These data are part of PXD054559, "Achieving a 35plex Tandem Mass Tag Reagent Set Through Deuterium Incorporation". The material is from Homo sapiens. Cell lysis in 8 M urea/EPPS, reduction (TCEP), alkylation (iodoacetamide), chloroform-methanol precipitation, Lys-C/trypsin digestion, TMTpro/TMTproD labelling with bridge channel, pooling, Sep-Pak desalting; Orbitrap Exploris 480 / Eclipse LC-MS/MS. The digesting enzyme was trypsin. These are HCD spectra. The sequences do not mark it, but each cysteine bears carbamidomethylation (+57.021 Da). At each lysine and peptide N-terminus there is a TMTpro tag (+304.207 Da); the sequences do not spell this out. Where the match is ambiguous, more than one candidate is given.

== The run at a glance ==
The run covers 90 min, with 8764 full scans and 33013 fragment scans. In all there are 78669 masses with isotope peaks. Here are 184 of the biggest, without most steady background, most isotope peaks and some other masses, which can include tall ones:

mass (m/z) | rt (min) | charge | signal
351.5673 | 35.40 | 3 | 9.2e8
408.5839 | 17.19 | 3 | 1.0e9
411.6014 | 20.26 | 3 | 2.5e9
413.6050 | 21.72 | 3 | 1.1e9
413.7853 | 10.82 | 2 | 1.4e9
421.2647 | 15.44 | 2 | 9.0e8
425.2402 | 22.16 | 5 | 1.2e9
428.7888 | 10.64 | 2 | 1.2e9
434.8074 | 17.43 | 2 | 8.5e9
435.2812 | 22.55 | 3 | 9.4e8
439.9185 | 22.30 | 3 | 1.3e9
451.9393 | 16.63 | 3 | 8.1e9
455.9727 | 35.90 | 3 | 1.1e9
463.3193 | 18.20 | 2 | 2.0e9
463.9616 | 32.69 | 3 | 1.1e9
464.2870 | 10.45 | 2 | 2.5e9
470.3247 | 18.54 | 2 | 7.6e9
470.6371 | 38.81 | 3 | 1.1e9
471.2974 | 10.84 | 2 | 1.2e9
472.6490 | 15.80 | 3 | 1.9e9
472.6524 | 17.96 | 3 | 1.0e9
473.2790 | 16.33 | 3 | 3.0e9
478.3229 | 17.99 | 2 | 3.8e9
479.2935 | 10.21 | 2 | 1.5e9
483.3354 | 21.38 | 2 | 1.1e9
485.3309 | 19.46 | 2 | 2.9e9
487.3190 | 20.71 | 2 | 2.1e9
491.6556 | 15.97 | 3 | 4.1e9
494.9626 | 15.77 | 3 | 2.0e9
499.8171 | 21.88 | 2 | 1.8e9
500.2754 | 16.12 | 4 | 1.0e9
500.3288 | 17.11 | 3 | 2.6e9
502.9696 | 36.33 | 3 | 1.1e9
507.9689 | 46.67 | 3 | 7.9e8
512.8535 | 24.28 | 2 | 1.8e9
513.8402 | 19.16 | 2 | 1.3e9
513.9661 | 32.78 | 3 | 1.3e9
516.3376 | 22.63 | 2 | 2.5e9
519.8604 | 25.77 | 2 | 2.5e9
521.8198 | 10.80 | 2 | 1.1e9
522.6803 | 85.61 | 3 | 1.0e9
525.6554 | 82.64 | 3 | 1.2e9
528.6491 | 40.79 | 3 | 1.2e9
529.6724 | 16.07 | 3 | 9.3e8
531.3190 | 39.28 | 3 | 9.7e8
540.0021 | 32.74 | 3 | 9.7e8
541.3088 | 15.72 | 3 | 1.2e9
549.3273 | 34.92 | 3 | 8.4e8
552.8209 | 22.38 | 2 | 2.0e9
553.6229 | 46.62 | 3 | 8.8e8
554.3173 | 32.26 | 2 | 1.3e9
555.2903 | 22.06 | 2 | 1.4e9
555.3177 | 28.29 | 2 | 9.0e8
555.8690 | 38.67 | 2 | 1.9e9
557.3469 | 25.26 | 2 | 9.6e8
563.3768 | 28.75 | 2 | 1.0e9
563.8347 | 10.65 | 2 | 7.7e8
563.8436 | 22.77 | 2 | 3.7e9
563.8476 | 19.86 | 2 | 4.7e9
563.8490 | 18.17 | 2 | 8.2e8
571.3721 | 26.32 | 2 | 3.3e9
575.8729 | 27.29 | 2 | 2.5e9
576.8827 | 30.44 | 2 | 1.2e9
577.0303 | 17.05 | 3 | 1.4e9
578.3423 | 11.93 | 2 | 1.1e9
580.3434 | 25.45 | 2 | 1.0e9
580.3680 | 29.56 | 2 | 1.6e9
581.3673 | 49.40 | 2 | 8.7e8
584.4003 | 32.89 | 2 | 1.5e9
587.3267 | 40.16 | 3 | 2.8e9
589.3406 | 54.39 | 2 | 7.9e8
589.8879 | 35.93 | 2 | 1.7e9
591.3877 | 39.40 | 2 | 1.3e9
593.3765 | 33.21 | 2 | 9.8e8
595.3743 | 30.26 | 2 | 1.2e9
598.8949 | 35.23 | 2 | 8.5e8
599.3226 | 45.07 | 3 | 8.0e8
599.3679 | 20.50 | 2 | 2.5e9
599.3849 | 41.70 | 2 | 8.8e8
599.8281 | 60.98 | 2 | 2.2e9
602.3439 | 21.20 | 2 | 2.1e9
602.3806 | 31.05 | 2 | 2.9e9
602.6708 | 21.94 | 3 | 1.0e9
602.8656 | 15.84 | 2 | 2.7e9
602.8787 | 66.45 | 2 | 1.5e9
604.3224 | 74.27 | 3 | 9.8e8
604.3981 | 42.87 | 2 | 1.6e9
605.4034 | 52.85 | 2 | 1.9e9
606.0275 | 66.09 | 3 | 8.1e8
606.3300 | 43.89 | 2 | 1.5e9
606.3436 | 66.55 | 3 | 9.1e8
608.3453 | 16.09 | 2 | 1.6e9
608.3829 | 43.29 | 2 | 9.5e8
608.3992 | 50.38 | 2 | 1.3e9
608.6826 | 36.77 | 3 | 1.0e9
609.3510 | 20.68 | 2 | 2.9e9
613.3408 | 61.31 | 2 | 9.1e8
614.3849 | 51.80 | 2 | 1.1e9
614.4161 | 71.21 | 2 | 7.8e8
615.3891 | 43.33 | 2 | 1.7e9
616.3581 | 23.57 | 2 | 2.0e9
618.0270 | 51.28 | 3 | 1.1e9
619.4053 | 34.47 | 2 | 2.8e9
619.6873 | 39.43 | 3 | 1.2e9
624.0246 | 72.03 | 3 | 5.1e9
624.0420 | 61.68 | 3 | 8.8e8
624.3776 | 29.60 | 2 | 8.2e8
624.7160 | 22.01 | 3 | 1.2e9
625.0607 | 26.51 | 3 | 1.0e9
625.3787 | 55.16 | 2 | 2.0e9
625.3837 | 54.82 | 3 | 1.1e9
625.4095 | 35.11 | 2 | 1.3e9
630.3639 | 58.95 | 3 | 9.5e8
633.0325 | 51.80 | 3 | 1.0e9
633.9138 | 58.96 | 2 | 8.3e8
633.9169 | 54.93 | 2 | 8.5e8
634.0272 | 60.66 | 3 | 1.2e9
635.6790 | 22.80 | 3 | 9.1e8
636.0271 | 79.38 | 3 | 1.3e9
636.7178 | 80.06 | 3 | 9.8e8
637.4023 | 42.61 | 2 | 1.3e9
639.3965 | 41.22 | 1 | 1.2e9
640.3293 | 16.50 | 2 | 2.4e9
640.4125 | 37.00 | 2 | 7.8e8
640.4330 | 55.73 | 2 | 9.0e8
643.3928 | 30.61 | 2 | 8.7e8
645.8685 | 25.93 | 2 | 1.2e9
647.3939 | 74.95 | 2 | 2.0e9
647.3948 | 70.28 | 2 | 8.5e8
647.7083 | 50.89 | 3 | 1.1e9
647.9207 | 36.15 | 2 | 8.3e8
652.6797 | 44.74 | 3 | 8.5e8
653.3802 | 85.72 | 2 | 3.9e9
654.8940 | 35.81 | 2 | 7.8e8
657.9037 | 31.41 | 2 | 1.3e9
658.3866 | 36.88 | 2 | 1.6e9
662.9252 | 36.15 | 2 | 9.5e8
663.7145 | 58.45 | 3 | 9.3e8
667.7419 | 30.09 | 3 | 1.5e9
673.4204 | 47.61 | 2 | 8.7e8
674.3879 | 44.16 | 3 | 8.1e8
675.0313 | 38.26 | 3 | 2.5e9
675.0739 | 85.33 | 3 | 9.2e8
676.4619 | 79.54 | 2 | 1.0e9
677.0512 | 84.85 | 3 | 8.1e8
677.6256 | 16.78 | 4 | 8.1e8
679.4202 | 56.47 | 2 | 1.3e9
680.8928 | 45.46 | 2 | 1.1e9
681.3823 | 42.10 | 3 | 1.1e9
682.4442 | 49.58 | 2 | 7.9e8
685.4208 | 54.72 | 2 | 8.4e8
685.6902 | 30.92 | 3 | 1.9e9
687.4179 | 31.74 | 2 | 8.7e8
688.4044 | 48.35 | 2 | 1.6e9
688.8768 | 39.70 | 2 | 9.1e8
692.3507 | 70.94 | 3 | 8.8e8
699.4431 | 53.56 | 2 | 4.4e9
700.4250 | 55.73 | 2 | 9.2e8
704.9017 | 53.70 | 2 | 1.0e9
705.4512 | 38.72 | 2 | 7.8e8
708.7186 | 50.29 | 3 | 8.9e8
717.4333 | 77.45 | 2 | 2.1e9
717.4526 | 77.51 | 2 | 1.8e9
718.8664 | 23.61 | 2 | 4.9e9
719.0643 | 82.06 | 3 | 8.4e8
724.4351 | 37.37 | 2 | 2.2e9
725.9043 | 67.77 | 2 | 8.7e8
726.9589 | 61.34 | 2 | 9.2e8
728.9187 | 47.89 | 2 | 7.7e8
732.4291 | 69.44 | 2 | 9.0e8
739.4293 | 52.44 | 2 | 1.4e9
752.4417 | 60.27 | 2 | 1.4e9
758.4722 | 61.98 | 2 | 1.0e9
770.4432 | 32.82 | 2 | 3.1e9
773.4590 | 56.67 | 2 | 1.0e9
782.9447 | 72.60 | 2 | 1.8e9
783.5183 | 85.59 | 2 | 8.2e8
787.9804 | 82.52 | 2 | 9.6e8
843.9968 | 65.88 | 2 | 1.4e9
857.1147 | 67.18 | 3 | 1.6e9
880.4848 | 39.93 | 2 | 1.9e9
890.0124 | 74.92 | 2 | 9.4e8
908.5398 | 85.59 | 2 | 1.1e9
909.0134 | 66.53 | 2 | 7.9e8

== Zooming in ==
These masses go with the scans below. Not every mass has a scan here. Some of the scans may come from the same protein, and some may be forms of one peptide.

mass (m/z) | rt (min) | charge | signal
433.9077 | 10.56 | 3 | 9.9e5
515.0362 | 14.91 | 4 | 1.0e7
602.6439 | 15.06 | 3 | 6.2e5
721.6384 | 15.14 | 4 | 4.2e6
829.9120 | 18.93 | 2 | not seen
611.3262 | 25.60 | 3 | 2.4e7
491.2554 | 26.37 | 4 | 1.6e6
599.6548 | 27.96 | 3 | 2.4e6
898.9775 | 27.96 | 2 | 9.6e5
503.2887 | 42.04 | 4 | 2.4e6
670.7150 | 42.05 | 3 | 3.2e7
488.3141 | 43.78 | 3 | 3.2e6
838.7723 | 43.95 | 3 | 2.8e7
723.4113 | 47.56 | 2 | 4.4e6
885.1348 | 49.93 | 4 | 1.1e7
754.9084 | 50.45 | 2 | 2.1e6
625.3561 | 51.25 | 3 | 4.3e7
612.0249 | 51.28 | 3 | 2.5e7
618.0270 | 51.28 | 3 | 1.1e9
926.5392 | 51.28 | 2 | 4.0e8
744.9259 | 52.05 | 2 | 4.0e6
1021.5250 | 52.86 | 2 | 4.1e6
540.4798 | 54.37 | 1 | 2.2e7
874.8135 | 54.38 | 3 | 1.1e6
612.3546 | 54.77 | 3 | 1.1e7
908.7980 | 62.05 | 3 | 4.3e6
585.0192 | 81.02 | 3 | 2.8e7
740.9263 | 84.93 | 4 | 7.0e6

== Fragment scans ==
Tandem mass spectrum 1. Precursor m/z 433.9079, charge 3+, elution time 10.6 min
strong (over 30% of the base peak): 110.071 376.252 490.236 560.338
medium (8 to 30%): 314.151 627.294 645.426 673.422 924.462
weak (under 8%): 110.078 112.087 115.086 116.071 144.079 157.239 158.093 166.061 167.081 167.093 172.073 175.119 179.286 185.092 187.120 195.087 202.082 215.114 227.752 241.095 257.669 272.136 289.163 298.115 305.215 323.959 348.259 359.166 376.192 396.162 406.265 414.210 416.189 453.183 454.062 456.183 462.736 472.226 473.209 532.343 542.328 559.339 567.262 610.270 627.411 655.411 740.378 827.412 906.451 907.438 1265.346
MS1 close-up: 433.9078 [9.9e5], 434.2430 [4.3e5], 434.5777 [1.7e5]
Possible sequences:
1. APSIHGGSGGR (confidence 99%)
Peaks accounted for: y1 175.119, y3 289.163, y4 376.192, y6 490.236, y7 627.294, y7^2 314.151, y8 740.378, y9 827.412, y9^2 414.210, y10 924.462, y10^2 462.736, b1 376.252, b3 560.338, b4 673.422, y1-NH3 158.093, y2-NH3 215.114, y3-NH3 272.136, y4-NH3 359.166, y5-NH3 416.189, y6-H2O 472.226, y6-NH3 473.209, y7-NH3 610.270, y10-H2O 906.451, y10-NH3 907.438, b3-H2O 542.328, b4-H2O 655.411, a1 348.259, a3 532.343, a4 645.426, internal PS-H2O 167.081, internal HG-CO 167.093, internal PS 185.092, internal HG 195.087, internal GGS 202.082, imm(H) 110.071, imm(R-NH3) 112.087, tag ion 305.215

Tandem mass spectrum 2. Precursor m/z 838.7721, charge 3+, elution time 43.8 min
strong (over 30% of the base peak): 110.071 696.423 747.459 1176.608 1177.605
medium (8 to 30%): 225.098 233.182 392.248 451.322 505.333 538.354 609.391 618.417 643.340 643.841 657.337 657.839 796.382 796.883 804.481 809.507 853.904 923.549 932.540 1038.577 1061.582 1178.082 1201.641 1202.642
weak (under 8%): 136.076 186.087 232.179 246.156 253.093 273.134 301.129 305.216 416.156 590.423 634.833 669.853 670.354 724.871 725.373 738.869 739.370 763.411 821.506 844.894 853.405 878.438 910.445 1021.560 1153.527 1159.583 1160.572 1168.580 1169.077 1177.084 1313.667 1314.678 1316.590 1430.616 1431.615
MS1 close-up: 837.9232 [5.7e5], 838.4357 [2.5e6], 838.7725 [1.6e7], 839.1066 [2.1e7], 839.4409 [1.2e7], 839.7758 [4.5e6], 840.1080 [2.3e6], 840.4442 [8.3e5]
Possible sequences:
1. SLLEGQEDHYN[Deamidated]NLSASK (confidence 98%)
Peaks accounted for: y1 451.322, y2 538.354, y3 609.391, y4 696.423, y5 809.507, y6 923.549, y7 1038.577, y8 1201.641, y9^2 669.853, b1 392.248, b2 505.333, b3 618.417, b4 747.459, b5 804.481, b6 932.540, b7 1061.582, b8 1176.608, b9 1313.667, b9^2 657.337, b10^2 738.869, b11^2 796.382, b12^2 853.405, b8-NH3 1159.583, b12-NH3^2 844.894, a3 590.423, internal GQ 186.087, internal DH-CO 225.098, internal DH 253.093, internal HY-CO 273.134, internal HY 301.129, internal DHY 416.156, imm(H) 110.071, imm(Y) 136.076, tag ion 305.216, b9^2 isotope 657.839, y9^2 isotope 670.354, b10^2 isotope 739.370, b11^2 isotope 796.883, b8 isotope 1177.605, y8 isotope 1202.642, b9 isotope 1314.678

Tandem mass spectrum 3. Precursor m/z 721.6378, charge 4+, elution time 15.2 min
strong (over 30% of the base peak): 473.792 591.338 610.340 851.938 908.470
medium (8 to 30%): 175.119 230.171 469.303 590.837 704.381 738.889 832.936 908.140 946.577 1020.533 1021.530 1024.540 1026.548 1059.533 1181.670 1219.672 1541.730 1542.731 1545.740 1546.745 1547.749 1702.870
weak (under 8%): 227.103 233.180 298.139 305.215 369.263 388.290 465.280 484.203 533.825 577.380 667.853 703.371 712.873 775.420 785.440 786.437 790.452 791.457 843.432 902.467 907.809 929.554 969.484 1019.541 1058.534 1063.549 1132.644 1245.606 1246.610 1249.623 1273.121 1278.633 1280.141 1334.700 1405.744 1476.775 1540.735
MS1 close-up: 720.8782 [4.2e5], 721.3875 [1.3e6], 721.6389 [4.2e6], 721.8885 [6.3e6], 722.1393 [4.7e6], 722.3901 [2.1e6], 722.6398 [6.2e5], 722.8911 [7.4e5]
Possible sequences:
1. KAEEDPEAADSGEPQNKR (confidence 99%)
Peaks accounted for: y1 175.119, y5 946.577, y5^2 473.792, y7 1132.644, y8 1219.672, y8^2 610.340, y9 1334.700, y9^2 667.853, y10 1405.744, y10^2 703.371, y11 1476.775, y11^2 738.889, y13 1702.870, y13^2 851.938, b1^2 369.263, b3^2 469.303, b4^2 533.825, b5 1181.670, b5^2 591.338, b7^2 704.381, b9^2 775.420, b10^2 832.936, b13^2 969.484, y5-NH3 929.554, y5-NH3^2 465.280, y13-NH3^2 843.432, internal PE 227.103, internal PEA 298.139, internal PEAAD 484.203, tag ion 305.215

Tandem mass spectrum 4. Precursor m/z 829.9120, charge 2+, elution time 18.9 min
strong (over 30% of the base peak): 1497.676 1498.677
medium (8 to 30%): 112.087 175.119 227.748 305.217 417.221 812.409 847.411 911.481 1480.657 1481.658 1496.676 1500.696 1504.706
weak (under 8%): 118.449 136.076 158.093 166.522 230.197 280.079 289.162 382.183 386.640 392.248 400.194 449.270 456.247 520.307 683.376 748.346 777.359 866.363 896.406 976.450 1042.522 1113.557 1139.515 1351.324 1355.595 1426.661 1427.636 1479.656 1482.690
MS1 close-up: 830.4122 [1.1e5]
Possible sequences:
1. SQYEVMAEQNR (confidence 99%)
Peaks accounted for: y1 175.119, y2 289.162, y3 417.221, y6 748.346, y7 847.411, y8 976.450, y9 1139.515, b1 392.248, b2 520.307, b3 683.376, b4 812.409, b5 911.481, b6 1042.522, b7 1113.557, y1-NH3 158.093, y3-NH3 400.194, imm(R-NH3) 112.087, imm(Y) 136.076, tag ion 305.217

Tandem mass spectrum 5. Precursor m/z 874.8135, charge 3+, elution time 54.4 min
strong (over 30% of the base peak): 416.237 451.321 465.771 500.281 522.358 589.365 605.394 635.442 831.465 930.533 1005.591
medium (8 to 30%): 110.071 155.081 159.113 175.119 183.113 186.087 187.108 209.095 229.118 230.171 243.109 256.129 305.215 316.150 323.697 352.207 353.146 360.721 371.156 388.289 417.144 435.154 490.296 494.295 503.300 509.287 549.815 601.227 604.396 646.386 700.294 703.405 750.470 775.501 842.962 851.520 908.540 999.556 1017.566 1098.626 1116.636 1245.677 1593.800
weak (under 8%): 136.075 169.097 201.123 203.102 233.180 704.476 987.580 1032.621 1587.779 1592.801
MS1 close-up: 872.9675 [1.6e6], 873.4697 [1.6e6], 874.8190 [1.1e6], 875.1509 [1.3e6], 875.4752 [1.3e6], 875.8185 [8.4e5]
Possible sequences:
1. GQVGGQVSVEVDSAPGTDLAK (confidence 99%)
Peaks accounted for: y1 451.321, y2 522.358, y3 635.442, y4 750.470, y5 851.520, y6 908.540, y7 1005.591, y7^2 503.300, b2 490.296, b3 589.365, b4 646.386, b5 703.405, b6 831.465, b7 930.533, b8 1017.566, b9 1116.636, b10 1245.677, y7-H2O 987.580, y7-H2O^2 494.295, b8-H2O 999.556, b9-H2O 1098.626, internal PG 155.081, internal VS-CO 159.113, internal AP 169.097, internal GQ 186.087, internal VS 187.108, internal VE-CO 201.123, internal VE 229.118, internal GGQ 243.109, internal SAP 256.129, internal SVE 316.150, internal DSAP 371.156, tag ion 305.215

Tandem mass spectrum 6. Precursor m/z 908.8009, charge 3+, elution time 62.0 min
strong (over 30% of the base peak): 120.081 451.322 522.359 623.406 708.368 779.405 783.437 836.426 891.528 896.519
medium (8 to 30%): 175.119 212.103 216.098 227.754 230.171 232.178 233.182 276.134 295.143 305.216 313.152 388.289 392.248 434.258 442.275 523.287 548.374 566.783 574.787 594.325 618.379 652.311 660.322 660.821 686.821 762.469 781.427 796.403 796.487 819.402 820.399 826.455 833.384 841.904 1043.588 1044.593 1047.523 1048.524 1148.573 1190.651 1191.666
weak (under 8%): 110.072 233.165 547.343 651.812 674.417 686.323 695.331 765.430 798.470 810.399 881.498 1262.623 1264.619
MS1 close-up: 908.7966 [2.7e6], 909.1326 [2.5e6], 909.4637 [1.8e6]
Possible sequences: not identified

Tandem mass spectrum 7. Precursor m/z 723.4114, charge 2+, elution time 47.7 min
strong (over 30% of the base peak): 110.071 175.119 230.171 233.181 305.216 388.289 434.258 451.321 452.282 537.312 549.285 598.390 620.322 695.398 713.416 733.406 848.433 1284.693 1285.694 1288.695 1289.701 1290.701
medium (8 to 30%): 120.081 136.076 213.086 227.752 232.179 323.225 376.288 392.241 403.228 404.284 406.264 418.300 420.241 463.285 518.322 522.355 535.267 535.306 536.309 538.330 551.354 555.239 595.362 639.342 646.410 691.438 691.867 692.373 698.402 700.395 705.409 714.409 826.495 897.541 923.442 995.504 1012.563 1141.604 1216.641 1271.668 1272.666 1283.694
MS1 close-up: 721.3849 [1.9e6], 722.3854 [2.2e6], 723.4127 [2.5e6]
Possible sequences:
1. EDALDFK (confidence 99%)
Peaks accounted for: y1 451.321, y2 598.390, y3 713.416, y4 826.495, y5 897.541, y6 1012.563, b1 434.258, b2 549.285, b3 620.322, b4 733.406, b5 848.433, b6 995.504, a1 406.264, a4 705.409, precursor-H2O^2 714.409, imm(F) 120.081, tag ion 305.216

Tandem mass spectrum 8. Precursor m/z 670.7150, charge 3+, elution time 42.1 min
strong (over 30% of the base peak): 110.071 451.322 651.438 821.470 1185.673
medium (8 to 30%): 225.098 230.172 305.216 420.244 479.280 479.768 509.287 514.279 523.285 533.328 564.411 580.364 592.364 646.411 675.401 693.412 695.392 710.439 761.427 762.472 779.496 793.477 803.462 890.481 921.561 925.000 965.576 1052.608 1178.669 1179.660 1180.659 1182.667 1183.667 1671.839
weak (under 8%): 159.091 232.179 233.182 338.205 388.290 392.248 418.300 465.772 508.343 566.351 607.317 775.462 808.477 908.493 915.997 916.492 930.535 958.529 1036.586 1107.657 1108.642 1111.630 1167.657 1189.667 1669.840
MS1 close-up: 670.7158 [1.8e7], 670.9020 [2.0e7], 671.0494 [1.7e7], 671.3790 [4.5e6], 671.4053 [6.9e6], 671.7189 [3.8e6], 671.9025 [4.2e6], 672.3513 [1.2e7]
Possible sequences:
1. SSLTQHSWQSLK (confidence 99%)
Peaks accounted for: y1 451.322, y3 651.438, y4 779.496, y5 965.576, y6 1052.608, y7 1189.667, b1 392.248, b2 479.280, b3 592.364, b4 693.412, b5 821.470, b6 958.529, b6^2 479.768, b7^2 523.285, y4-NH3 762.472, b4-H2O 675.401, b5-H2O 803.462, b7-H2O^2 514.279, b8-H2O^2 607.317, a5 793.477, a6 930.535, internal HS 225.098, imm(H) 110.071, imm(W) 159.091, tag ion 305.216

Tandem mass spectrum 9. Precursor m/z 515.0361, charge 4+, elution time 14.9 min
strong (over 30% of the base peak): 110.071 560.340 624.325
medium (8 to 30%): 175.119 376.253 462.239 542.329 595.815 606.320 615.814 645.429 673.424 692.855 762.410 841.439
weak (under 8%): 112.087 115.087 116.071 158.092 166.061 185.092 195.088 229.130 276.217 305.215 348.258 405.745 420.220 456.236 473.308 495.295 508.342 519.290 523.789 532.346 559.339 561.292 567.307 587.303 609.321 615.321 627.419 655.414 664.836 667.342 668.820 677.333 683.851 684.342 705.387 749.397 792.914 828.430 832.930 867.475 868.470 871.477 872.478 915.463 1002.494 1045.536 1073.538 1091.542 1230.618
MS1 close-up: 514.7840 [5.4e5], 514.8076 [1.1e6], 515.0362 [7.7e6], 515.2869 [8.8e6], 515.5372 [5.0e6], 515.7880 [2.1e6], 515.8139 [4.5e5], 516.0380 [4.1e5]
Relative to scan 1, this peptide measures about 757.41 Da heavier. Shared peaks include scan 1's b1, b3, b4 and y1. Shifted by that mass, divided by the ion's charge: scan 1's y7^2 to 692.855 (y15^2 here), y9^2 to 792.914 (y17^2 here), y10^2 to 841.439 (y18^2 here).
Possible sequences:
1. APSIHGGSGGR[Methyl]GVSVSSAR (confidence 85%)
2. none of these (confidence 15%)
Peaks accounted for: y1 175.119, y4 420.220, y5 519.290, y6 606.320, y7 705.387, y8 762.410, y11^2 523.789, y12^2 567.307, y13^2 595.815, y14^2 624.325, y15^2 692.855, y15^3 462.239, y16^2 749.397, y17^2 792.914, y18^2 841.439, y18^3 561.292, b1 376.253, b2 473.308, b3 560.340, b4 673.424, b5^2 405.745, y1-NH3 158.092, y2-NH3 229.130, y13-NH3^2 587.303, y14-NH3 1230.618, y14-H2O^2 615.321, y14-NH3^2 615.814, y15-H2O^2 683.851, y15-NH3^2 684.342, y18-NH3^2 832.930, b3-H2O 542.329, b4-H2O 655.414, a1 348.258, a3 532.346, a4 645.429, internal PS 185.092, internal HG 195.088, imm(H) 110.071, imm(R-NH3) 112.087, tag ion 305.215

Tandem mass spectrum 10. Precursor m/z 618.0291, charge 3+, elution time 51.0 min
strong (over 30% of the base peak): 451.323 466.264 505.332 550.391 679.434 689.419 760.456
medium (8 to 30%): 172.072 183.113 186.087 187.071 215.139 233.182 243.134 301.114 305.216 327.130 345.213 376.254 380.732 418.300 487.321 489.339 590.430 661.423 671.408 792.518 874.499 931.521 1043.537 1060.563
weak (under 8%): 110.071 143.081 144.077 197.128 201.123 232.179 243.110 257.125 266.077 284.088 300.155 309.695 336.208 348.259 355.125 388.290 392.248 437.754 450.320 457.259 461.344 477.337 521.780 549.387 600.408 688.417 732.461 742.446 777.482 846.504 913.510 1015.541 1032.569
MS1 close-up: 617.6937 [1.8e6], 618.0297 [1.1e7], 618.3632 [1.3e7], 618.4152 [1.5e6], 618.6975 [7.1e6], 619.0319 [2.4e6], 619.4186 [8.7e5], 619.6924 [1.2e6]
Possible sequences:
1. ALEAANGELEVK (confidence 99%)
Peaks accounted for: y1 451.323, y2 550.391, y3 679.434, y4 792.518, b1 376.254, b2 489.339, b4 689.419, b5 760.456, b6 874.499, b7 931.521, b8 1060.563, y3-H2O 661.423, b4-H2O 671.408, b5-H2O 742.446, b7-H2O 913.510, b8-NH3 1043.537, a1 348.259, a2 461.344, a5 732.461, a6 846.504, a8 1032.569, internal AA 143.081, internal NG-CO 144.077, internal NG 172.072, internal AN 186.087, internal GE 187.071, internal LE-CO 215.139, internal ANG 243.110, internal LE 243.134, internal AAN 257.125, internal GEL 300.155, internal NGE 301.114, tag ion 305.216

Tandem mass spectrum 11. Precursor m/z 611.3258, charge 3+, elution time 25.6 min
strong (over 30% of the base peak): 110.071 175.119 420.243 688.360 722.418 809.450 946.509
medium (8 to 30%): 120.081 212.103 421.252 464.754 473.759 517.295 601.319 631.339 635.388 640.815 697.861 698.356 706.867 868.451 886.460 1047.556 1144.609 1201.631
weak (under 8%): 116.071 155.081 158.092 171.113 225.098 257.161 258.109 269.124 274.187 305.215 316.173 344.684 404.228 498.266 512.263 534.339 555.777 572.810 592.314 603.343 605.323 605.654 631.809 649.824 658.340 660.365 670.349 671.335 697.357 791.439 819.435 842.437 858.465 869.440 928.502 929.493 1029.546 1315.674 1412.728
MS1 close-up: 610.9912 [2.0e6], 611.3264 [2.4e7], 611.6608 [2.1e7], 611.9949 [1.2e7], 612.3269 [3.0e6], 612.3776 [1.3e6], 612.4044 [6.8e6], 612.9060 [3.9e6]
Possible sequences:
1. DPNGPTHSSTLFVR (confidence 99%)
Peaks accounted for: y1 175.119, y2 274.187, y3 421.252, y4 534.339, y5 635.388, y6 722.418, y7 809.450, y8 946.509, y8^2 473.759, y9 1047.556, y10 1144.609, y10^2 572.810, y11 1201.631, y11^2 601.319, y12 1315.674, y12^2 658.340, y13 1412.728, y13^2 706.867, b1 420.243, b2 517.295, b3 631.339, b4 688.360, b6 886.460, b7^2 512.263, b8^2 555.777, b10^2 649.824, y1-NH3 158.092, y2-NH3 257.161, y3-NH3 404.228, y7-H2O 791.439, y8-H2O 928.502, y8-H2O^2 464.754, y9-H2O 1029.546, y11-H2O^2 592.314, y13-H2O^2 697.861, y13-NH3^2 698.356, b4-H2O 670.349, b4-NH3 671.335, b6-H2O 868.451, b10-H2O^2 640.815, b11-H2O^2 697.357, a3 603.343, a4 660.365, a6 858.465, precursor-H2O^3 605.323, precursor-NH3^3 605.654, internal GP 155.081, internal PN 212.103, internal HS 225.098, internal PNG 269.124, imm(H) 110.071, imm(F) 120.081, tag ion 305.215

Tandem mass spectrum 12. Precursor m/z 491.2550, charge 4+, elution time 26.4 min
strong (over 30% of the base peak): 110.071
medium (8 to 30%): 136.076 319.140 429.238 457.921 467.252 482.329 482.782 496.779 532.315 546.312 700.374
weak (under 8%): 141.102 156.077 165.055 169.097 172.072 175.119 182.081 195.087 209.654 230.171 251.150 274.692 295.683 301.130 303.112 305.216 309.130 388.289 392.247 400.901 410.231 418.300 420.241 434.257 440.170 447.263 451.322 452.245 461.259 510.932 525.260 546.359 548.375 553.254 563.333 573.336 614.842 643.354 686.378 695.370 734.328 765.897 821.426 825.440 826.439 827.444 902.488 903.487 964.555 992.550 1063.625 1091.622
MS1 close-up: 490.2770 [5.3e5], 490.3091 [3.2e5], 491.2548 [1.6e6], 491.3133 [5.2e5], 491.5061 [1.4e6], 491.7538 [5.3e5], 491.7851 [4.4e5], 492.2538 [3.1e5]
Possible sequences:
1. ERPAYAVHGNMLHY (confidence 99%)
Peaks accounted for: y1 182.081, y2 319.140, y6 734.328, b1 434.257, b2^2 295.683, b5^2 461.259, b6 992.550, b6^2 496.779, b7 1091.622, b7^2 546.312, b8^2 614.842, b8^3 410.231, b9^2 643.354, b9^3 429.238, b10^2 700.374, b10^3 467.252, b11^2 765.897, b11^3 510.932, y2-H2O 301.130, b2-NH3 573.336, a6 964.555, a7 1063.625, internal PA-CO 141.102, internal PA 169.097, internal GN 172.072, internal HG 195.087, internal LH 251.150, internal GNM 303.112, internal HGN 309.130, internal HGNM 440.170, imm(H) 110.071, imm(Y) 136.076, tag ion 305.216

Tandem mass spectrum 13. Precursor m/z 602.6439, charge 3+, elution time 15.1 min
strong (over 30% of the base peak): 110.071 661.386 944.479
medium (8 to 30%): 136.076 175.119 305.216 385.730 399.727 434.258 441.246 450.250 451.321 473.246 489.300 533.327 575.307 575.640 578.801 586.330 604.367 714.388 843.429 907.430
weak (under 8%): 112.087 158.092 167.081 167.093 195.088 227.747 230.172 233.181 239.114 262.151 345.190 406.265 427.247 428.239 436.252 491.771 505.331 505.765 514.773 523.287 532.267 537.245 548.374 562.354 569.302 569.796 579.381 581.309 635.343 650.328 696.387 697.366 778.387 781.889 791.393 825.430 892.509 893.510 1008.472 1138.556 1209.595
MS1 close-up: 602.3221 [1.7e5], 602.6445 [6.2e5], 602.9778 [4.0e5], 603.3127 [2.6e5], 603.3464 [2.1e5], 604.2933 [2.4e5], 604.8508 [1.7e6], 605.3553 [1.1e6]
Possible sequences:
1. EVAGHTEQLQM[Oxidation]SR (confidence 99%)
Peaks accounted for: y1 175.119, y2 262.151, y4 537.245, y5 650.328, y6 778.387, y7 907.430, y8 1008.472, b1 434.258, b2 533.327, b3 604.367, b4 661.386, b5^2 399.727, b6^2 450.250, b7^2 514.773, b8^2 578.801, b9^2 635.343, y1-NH3 158.092, y3-CH4SO 345.190, y4-CH4SO 473.246, y5-CH4SO 586.330, y6-CH4SO 714.388, y7-CH4SO 843.429, y8-CH4SO 944.479, y10-CH4SO 1138.556, y11-CH4SO 1209.595, b6-H2O^2 441.246, b7-H2O^2 505.765, b8-H2O^2 569.796, a1 406.265, a2 505.331, precursor-CH4SO^3 581.309, internal GH-CO 167.093, internal GH 195.088, internal HT 239.114, imm(H) 110.071, imm(R-NH3) 112.087, tag ion 305.216

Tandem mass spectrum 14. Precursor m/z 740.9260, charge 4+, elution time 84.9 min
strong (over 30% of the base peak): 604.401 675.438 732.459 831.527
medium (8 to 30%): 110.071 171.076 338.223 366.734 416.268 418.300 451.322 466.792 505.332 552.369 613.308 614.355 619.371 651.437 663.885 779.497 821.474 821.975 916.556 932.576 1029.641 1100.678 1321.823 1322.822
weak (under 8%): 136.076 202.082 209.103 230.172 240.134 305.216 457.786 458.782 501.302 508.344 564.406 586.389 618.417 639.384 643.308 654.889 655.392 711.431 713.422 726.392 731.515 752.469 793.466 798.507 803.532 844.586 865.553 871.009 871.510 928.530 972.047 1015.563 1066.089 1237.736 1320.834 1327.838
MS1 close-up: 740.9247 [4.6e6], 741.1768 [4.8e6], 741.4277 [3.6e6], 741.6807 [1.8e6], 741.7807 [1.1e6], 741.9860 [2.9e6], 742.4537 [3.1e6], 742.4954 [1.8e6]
Possible sequences:
1. ISVAGVTSSNVGYLAHAIHQVTK (confidence 99%)
Peaks accounted for: y1 451.322, y2 552.369, y3 651.437, y4 779.497, y5 916.556, y5^2 458.782, y6 1029.641, y7 1100.678, y8 1237.736, y8^2 619.371, y9^2 654.889, y10^2 711.431, y12^2 821.474, y13^2 871.009, b1 418.300, b2 505.332, b3 604.401, b4 675.438, b5 732.459, b6 831.527, b7 932.576, b3-H2O 586.389, a6 803.532, internal SN 202.082, internal AH 209.103, imm(H) 110.071, imm(Y) 136.076, tag ion 305.216, y9^2 isotope 655.392, y12^2 isotope 821.975, y13^2 isotope 871.510

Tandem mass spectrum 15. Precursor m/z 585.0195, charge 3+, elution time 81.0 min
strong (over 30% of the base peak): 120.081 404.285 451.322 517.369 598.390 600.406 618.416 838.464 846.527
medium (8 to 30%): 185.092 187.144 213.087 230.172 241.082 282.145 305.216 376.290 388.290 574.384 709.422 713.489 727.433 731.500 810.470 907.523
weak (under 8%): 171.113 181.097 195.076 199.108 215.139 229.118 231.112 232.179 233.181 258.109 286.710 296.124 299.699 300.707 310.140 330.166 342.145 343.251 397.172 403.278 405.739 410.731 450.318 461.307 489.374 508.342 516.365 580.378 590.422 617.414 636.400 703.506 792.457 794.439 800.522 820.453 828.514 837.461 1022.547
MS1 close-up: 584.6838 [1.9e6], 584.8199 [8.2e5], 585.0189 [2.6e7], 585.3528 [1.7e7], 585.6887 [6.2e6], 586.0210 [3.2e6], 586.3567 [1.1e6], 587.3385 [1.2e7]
Possible sequences:
1. VLTIDPT[Dehydrated]EFK (confidence 85%)
2. none of these (confidence 15%)
Peaks accounted for: y1 451.322, y2 598.390, y2^2 299.699, y3 727.433, y4 810.470, y4^2 405.739, y5 907.523, y6 1022.547, b1 404.285, b2 517.369, b3 618.416, b4 731.500, b5 846.527, y2-H2O 580.378, y3-H2O 709.422, y4-H2O 792.457, b3-H2O 600.406, b4-H2O 713.489, b5-H2O 828.514, a1 376.290, a2 489.374, a3 590.422, a4 703.506, internal PT[Dehydrated] 181.097, internal DP-CO 185.092, internal LT-CO 187.144, internal DP 213.087, internal LT 215.139, internal ID 229.118, internal DPT[Dehydrated] 296.124, internal PT[Dehydrated]E 310.140, internal TID 330.166, imm(F) 120.081, tag ion 305.216

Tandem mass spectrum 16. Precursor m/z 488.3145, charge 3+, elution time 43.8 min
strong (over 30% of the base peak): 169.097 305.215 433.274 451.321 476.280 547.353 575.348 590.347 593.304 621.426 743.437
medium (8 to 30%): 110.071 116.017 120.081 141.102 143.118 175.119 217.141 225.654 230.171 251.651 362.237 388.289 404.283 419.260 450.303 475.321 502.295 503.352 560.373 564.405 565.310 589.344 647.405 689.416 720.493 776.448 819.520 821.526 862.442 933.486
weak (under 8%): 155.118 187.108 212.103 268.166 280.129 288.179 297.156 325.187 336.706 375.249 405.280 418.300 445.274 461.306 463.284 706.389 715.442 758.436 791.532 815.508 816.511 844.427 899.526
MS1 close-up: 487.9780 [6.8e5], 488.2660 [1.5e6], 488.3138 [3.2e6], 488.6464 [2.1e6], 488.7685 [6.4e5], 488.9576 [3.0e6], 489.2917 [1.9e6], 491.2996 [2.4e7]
Possible sequences:
1. NGVPAVGLK (confidence 99%)
Peaks accounted for: y1 451.321, y2 564.405, y3 621.426, y4 720.493, y5 791.532, b1 419.260, b2 476.280, b3 575.348, b5 743.437, b7 899.526, a3 547.353, a5 715.442, internal VPA 268.166, internal GVPA 325.187, tag ion 305.215

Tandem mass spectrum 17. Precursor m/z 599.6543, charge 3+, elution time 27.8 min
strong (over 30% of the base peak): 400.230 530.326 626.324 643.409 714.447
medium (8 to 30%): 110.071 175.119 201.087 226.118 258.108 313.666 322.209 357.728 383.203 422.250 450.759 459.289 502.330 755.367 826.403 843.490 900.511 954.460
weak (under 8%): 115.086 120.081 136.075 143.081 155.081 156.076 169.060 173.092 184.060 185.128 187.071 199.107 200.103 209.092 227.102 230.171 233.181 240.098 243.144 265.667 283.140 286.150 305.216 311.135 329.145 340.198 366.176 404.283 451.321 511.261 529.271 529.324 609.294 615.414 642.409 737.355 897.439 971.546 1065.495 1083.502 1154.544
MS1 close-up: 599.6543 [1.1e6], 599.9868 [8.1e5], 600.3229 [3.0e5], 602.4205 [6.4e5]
Possible sequences:
1. PGALAEGAAEPEPQR (confidence 99%)
Peaks accounted for: y1 175.119, y3 400.230, y4 529.271, y5 626.324, y5^2 313.666, y6 755.367, y7 826.403, y8 897.439, y9 954.460, y10 1083.502, y11 1154.544, b2 459.289, b3 530.326, b4 643.409, b5 714.447, b6 843.490, b7 900.511, b8 971.546, y2-NH3 286.150, y3-NH3 383.203, y4-H2O 511.261, y5-NH3 609.294, y6-H2O 737.355, y10-H2O 1065.495, a3 502.330, a4 615.414, internal AA-CO 115.086, internal AA 143.081, internal EG-H2O 169.060, internal AE-CO 173.092, internal AL 185.128, internal EG 187.071, internal EP-CO 199.107, internal GAA 200.103, internal AE 201.087, internal EP-H2O 209.092, internal PQ 226.118, internal EP 227.102, internal AEG-H2O 240.098, internal AEG 258.108, internal AEGA 329.145, tag ion 305.216

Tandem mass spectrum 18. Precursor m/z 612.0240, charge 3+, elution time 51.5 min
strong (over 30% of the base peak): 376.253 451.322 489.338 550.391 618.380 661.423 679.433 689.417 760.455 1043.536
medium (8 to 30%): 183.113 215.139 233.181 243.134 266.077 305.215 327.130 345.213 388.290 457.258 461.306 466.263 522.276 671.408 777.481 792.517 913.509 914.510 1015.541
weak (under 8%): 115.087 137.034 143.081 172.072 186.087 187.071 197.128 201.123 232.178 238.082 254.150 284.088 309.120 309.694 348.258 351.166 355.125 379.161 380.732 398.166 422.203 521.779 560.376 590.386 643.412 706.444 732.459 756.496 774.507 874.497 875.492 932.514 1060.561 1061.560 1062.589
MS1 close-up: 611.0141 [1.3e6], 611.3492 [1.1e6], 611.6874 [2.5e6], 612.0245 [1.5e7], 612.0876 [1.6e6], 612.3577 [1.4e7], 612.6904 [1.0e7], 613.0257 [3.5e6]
Relative to scan 10, this peptide measures about 18.02 Da lighter. The peaks in common include scan 10's b1, b2, b4, b5, b6, b8, y1 and y2. Shifted by that mass: that scan's y3 to 661.423, y4 to 774.507.
Possible sequences:
1. ALEAANGELE[Dehydrated]VK (confidence 75%)
2. ALEAANGE[Dehydrated]LEVK (confidence 10%)
3. none of these (confidence 15%)
Too few site-determining ions to place the modification firmly.
Peaks accounted for (first sequence): y1 451.322, y2 550.391, y3 661.423, y4 774.507, b1 376.253, b2 489.338, b3 618.380, b4 689.417, b5 760.455, b6 874.497, b8 1060.561, y3-H2O 643.412, y4-H2O 756.496, b4-H2O 671.408, b7-H2O 913.509, b8-NH3 1043.536, a1 348.258, a3 590.386, a5 732.459, internal AA-CO 115.087, internal AA 143.081, internal NG 172.072, internal AN 186.087, internal GE 187.071, internal LE-CO 215.139, internal LE 243.134, tag ion 305.215

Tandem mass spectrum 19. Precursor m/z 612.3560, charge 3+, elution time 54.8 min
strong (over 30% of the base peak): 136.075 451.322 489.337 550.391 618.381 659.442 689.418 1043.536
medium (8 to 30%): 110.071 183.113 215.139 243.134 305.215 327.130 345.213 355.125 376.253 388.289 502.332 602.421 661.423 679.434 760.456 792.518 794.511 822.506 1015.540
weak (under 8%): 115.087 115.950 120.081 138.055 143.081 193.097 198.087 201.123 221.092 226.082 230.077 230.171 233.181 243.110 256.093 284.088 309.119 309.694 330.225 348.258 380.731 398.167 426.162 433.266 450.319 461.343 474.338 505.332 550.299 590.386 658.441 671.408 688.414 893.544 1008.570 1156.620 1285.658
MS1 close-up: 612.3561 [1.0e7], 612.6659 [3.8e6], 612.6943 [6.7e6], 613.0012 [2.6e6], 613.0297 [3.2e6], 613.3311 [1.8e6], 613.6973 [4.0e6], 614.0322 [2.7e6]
Against scan 10, the neutral mass is about 17.02 Da lighter. Recurring here: scan 10's b1, b2, b4, b5, y1, y2, y3 and y4. Moved by the same mass: scan 10's b8 to 1043.536.
Possible sequences:
1. ALEAAN[Ammonia-loss]GELEVK (confidence 70%)
2. none of these (confidence 30%)
Peaks accounted for: y1 451.322, y2 550.391, y3 679.434, y4 792.518, b1 376.253, b2 489.337, b3 618.381, b4 689.418, b5 760.456, b8 1043.536, b9 1156.620, b10 1285.658, y3-H2O 661.423, b4-H2O 671.408, a1 348.258, a2 461.343, a3 590.386, a8 1015.540, internal AA-CO 115.087, internal AA 143.081, internal LE-CO 215.139, internal AN[Ammonia-loss]G 226.082, internal LE 243.134, internal N[Ammonia-loss]GE 284.088, internal AN[Ammonia-loss]GE 355.125, tag ion 305.215

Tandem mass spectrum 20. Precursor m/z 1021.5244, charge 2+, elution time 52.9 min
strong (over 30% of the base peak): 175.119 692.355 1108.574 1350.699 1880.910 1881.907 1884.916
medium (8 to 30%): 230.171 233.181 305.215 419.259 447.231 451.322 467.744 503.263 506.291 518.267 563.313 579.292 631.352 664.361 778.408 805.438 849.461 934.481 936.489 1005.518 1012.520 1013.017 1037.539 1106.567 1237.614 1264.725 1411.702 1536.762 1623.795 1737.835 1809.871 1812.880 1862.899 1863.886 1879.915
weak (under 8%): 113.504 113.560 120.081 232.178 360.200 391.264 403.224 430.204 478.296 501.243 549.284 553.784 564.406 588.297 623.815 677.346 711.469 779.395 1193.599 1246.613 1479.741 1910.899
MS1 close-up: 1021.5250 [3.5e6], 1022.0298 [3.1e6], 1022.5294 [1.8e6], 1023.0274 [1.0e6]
Possible sequences:
1. NSGELEATSAFLASGQR (confidence 99%)
Peaks accounted for: y1 175.119, y3 360.200, y4 447.231, y5 518.267, y6 631.352, y8 849.461, y9 936.489, y10 1037.539, y11 1108.574, y12 1237.614, y13 1350.699, y14 1479.741, y15 1536.762, y16 1623.795, b1 419.259, b2 506.291, b3 563.313, b4 692.355, b5 805.438, b6 934.481, b7 1005.518, b8 1106.567, b9 1193.599, b11 1411.702, y4-NH3 430.204, y5-NH3 501.243, b10-H2O 1246.613, a1 391.264, a2 478.296, a4 664.361, precursor-H2O^2 1012.520, precursor-NH3^2 1013.017, imm(F) 120.081, tag ion 305.215

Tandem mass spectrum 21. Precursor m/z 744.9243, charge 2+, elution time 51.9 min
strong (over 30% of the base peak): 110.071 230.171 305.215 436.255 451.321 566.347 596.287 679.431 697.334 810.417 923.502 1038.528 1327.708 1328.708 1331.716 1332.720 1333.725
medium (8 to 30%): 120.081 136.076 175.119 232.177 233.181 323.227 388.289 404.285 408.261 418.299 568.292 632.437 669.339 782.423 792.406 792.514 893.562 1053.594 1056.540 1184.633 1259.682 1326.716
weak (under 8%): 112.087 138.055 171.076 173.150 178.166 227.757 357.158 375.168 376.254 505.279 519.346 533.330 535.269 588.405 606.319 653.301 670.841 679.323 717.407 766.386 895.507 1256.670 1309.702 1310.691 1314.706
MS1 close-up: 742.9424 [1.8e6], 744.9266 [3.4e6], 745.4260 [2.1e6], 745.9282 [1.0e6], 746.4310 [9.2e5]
Possible sequences:
1. MCTLIDK (confidence 99%)
Peaks accounted for: y1 451.321, y2 566.347, y3 679.431, y4 792.514, y5 893.562, y6 1053.594, b1 436.255, b2 596.287, b3 697.334, b4 810.417, b5 923.502, b6 1038.528, b3-H2O 679.323, b4-H2O 792.406, a1 408.261, a2 568.292, a3 669.339, a4 782.423, a5 895.507, internal CTL-H2O 357.158, internal CTL 375.168, tag ion 305.215

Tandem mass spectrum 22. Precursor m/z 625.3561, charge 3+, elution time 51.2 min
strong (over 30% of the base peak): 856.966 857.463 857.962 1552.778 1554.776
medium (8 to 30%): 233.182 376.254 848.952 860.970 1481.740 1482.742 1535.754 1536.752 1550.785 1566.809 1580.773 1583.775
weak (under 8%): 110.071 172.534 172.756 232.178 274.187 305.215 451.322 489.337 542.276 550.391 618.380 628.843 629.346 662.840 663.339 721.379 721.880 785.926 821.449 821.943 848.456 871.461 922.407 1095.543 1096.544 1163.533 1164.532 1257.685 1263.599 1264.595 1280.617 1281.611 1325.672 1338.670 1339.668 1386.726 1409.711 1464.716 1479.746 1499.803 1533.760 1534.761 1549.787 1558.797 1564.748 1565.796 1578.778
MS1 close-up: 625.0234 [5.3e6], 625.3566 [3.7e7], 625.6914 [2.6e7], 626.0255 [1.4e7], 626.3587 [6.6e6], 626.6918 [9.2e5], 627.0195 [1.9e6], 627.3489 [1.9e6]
Possible sequences: unassigned

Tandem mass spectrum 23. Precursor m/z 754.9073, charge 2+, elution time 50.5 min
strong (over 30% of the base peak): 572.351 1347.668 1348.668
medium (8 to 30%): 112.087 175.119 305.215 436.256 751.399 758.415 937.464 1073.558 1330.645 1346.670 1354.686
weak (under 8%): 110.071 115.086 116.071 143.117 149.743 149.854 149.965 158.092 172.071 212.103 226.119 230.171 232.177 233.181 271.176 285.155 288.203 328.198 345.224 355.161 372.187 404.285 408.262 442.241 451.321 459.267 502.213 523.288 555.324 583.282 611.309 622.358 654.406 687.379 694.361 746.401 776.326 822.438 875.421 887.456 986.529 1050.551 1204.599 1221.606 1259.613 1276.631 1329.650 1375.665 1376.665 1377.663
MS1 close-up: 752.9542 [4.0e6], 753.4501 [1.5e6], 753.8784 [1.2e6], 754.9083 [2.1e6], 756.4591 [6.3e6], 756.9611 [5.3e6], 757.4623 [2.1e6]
Possible sequences:
1. MSVEADINGLR (confidence 99%)
Peaks accounted for: y1 175.119, y2 288.203, y3 345.224, y4 459.267, y5 572.351, y6 687.379, y7 758.415, y8 887.456, y9 986.529, y10 1073.558, b1 436.256, b2 523.288, b3 622.358, b4 751.399, b5 822.438, b6 937.464, b7 1050.551, b9 1221.606, y1-NH3 158.092, y2-NH3 271.176, y3-NH3 328.198, y4-NH3 442.241, y5-NH3 555.324, a1 408.262, precursor-NH3^2 746.401, internal NG 172.071, internal ING 285.155, imm(R-NH3) 112.087, tag ion 305.215

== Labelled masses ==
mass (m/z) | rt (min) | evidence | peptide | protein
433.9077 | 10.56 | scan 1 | APSIHGGSGGR | KRT19 (or a close relative)
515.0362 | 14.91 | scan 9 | APSIHGGSGGR[Methyl]GVSVSSAR | KRT19 (or a close relative)
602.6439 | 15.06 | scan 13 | EVAGHTEQLQM[Oxidation]SR | KRT19 (or a close relative)
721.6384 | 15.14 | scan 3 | KAEEDPEAADSGEPQNKR | TERF2IP
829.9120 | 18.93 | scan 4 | SQYEVMAEQNR | KRT19 (or a close relative)
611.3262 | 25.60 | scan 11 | DPNGPTHSSTLFVR | TERF2IP
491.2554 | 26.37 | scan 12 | ERPAYAVHGNMLHY | COPA
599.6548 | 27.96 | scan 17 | PGALAEGAAEPEPQR | TERF2IP
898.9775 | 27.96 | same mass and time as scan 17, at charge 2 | PGALAEGAAEPEPQR | TERF2IP
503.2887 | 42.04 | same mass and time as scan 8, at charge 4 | SSLTQHSWQSLK | TERF2IP
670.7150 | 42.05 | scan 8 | SSLTQHSWQSLK | TERF2IP
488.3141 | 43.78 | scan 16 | NGVPAVGLK | COPA
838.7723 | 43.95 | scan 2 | SLLEGQEDHYN[Deamidated]NLSASK | KRT19 (or a close relative)
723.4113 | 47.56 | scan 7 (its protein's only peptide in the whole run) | EDALDFK | CDK13 (rests on one peptide)
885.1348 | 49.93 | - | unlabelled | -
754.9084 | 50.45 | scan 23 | MSVEADINGLR | KRT19 (or a close relative)
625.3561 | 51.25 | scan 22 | unlabelled | -
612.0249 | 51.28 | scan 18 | ALEAANGELE[Dehydrated]VK (site uncertain) | KRT19 (or a close relative)
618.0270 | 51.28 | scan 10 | ALEAANGELEVK | KRT19 (or a close relative)
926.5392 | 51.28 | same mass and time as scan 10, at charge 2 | ALEAANGELEVK | KRT19 (or a close relative)
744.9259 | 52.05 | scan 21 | MCTLIDK | COPA
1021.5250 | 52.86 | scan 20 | NSGELEATSAFLASGQR | TERF2IP
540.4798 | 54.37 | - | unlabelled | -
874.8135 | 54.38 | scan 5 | GQVGGQVSVEVDSAPGTDLAK | KRT19 (or a close relative)
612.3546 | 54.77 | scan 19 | ALEAAN[Ammonia-loss]GELEVK (uncertain) | KRT19 (or a close relative), if the peptide is right
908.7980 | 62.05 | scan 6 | unlabelled | -
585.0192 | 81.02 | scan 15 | VLTIDPT[Dehydrated]EFK | COPA
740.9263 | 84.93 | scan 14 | ISVAGVTSSNVGYLAHAIHQVTK | GOT2

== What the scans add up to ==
- Scans 1, 2, 4, 5, 9, 10, 13, 18 and 23: 8 peptides of Keratin, type I cytoskeletal 19 (KRT19, P08727). These scans cover residues 33-51, 100-111, 177-187, 227-247, 254-264, 281-293 and 382-398 of its 400 residues. 1 of the peptides could also come from a close relative. Scan 19 may belong here too.
- Scans 3, 8, 11, 17 and 20: 5 peptides of Telomeric repeat-binding factor 2-interacting protein 1 (TERF2IP, Q9NYB0). These scans cover residues 10-23, 115-129, 170-181, 212-229 and 339-355 of its 399 residues.
- Scans 12, 15, 16 and 21: 4 peptides of Coatomer subunit alpha (COPA, P53621). These scans cover residues 40-46, 322-335, 589-598 and 994-1002 of its 1224 residues.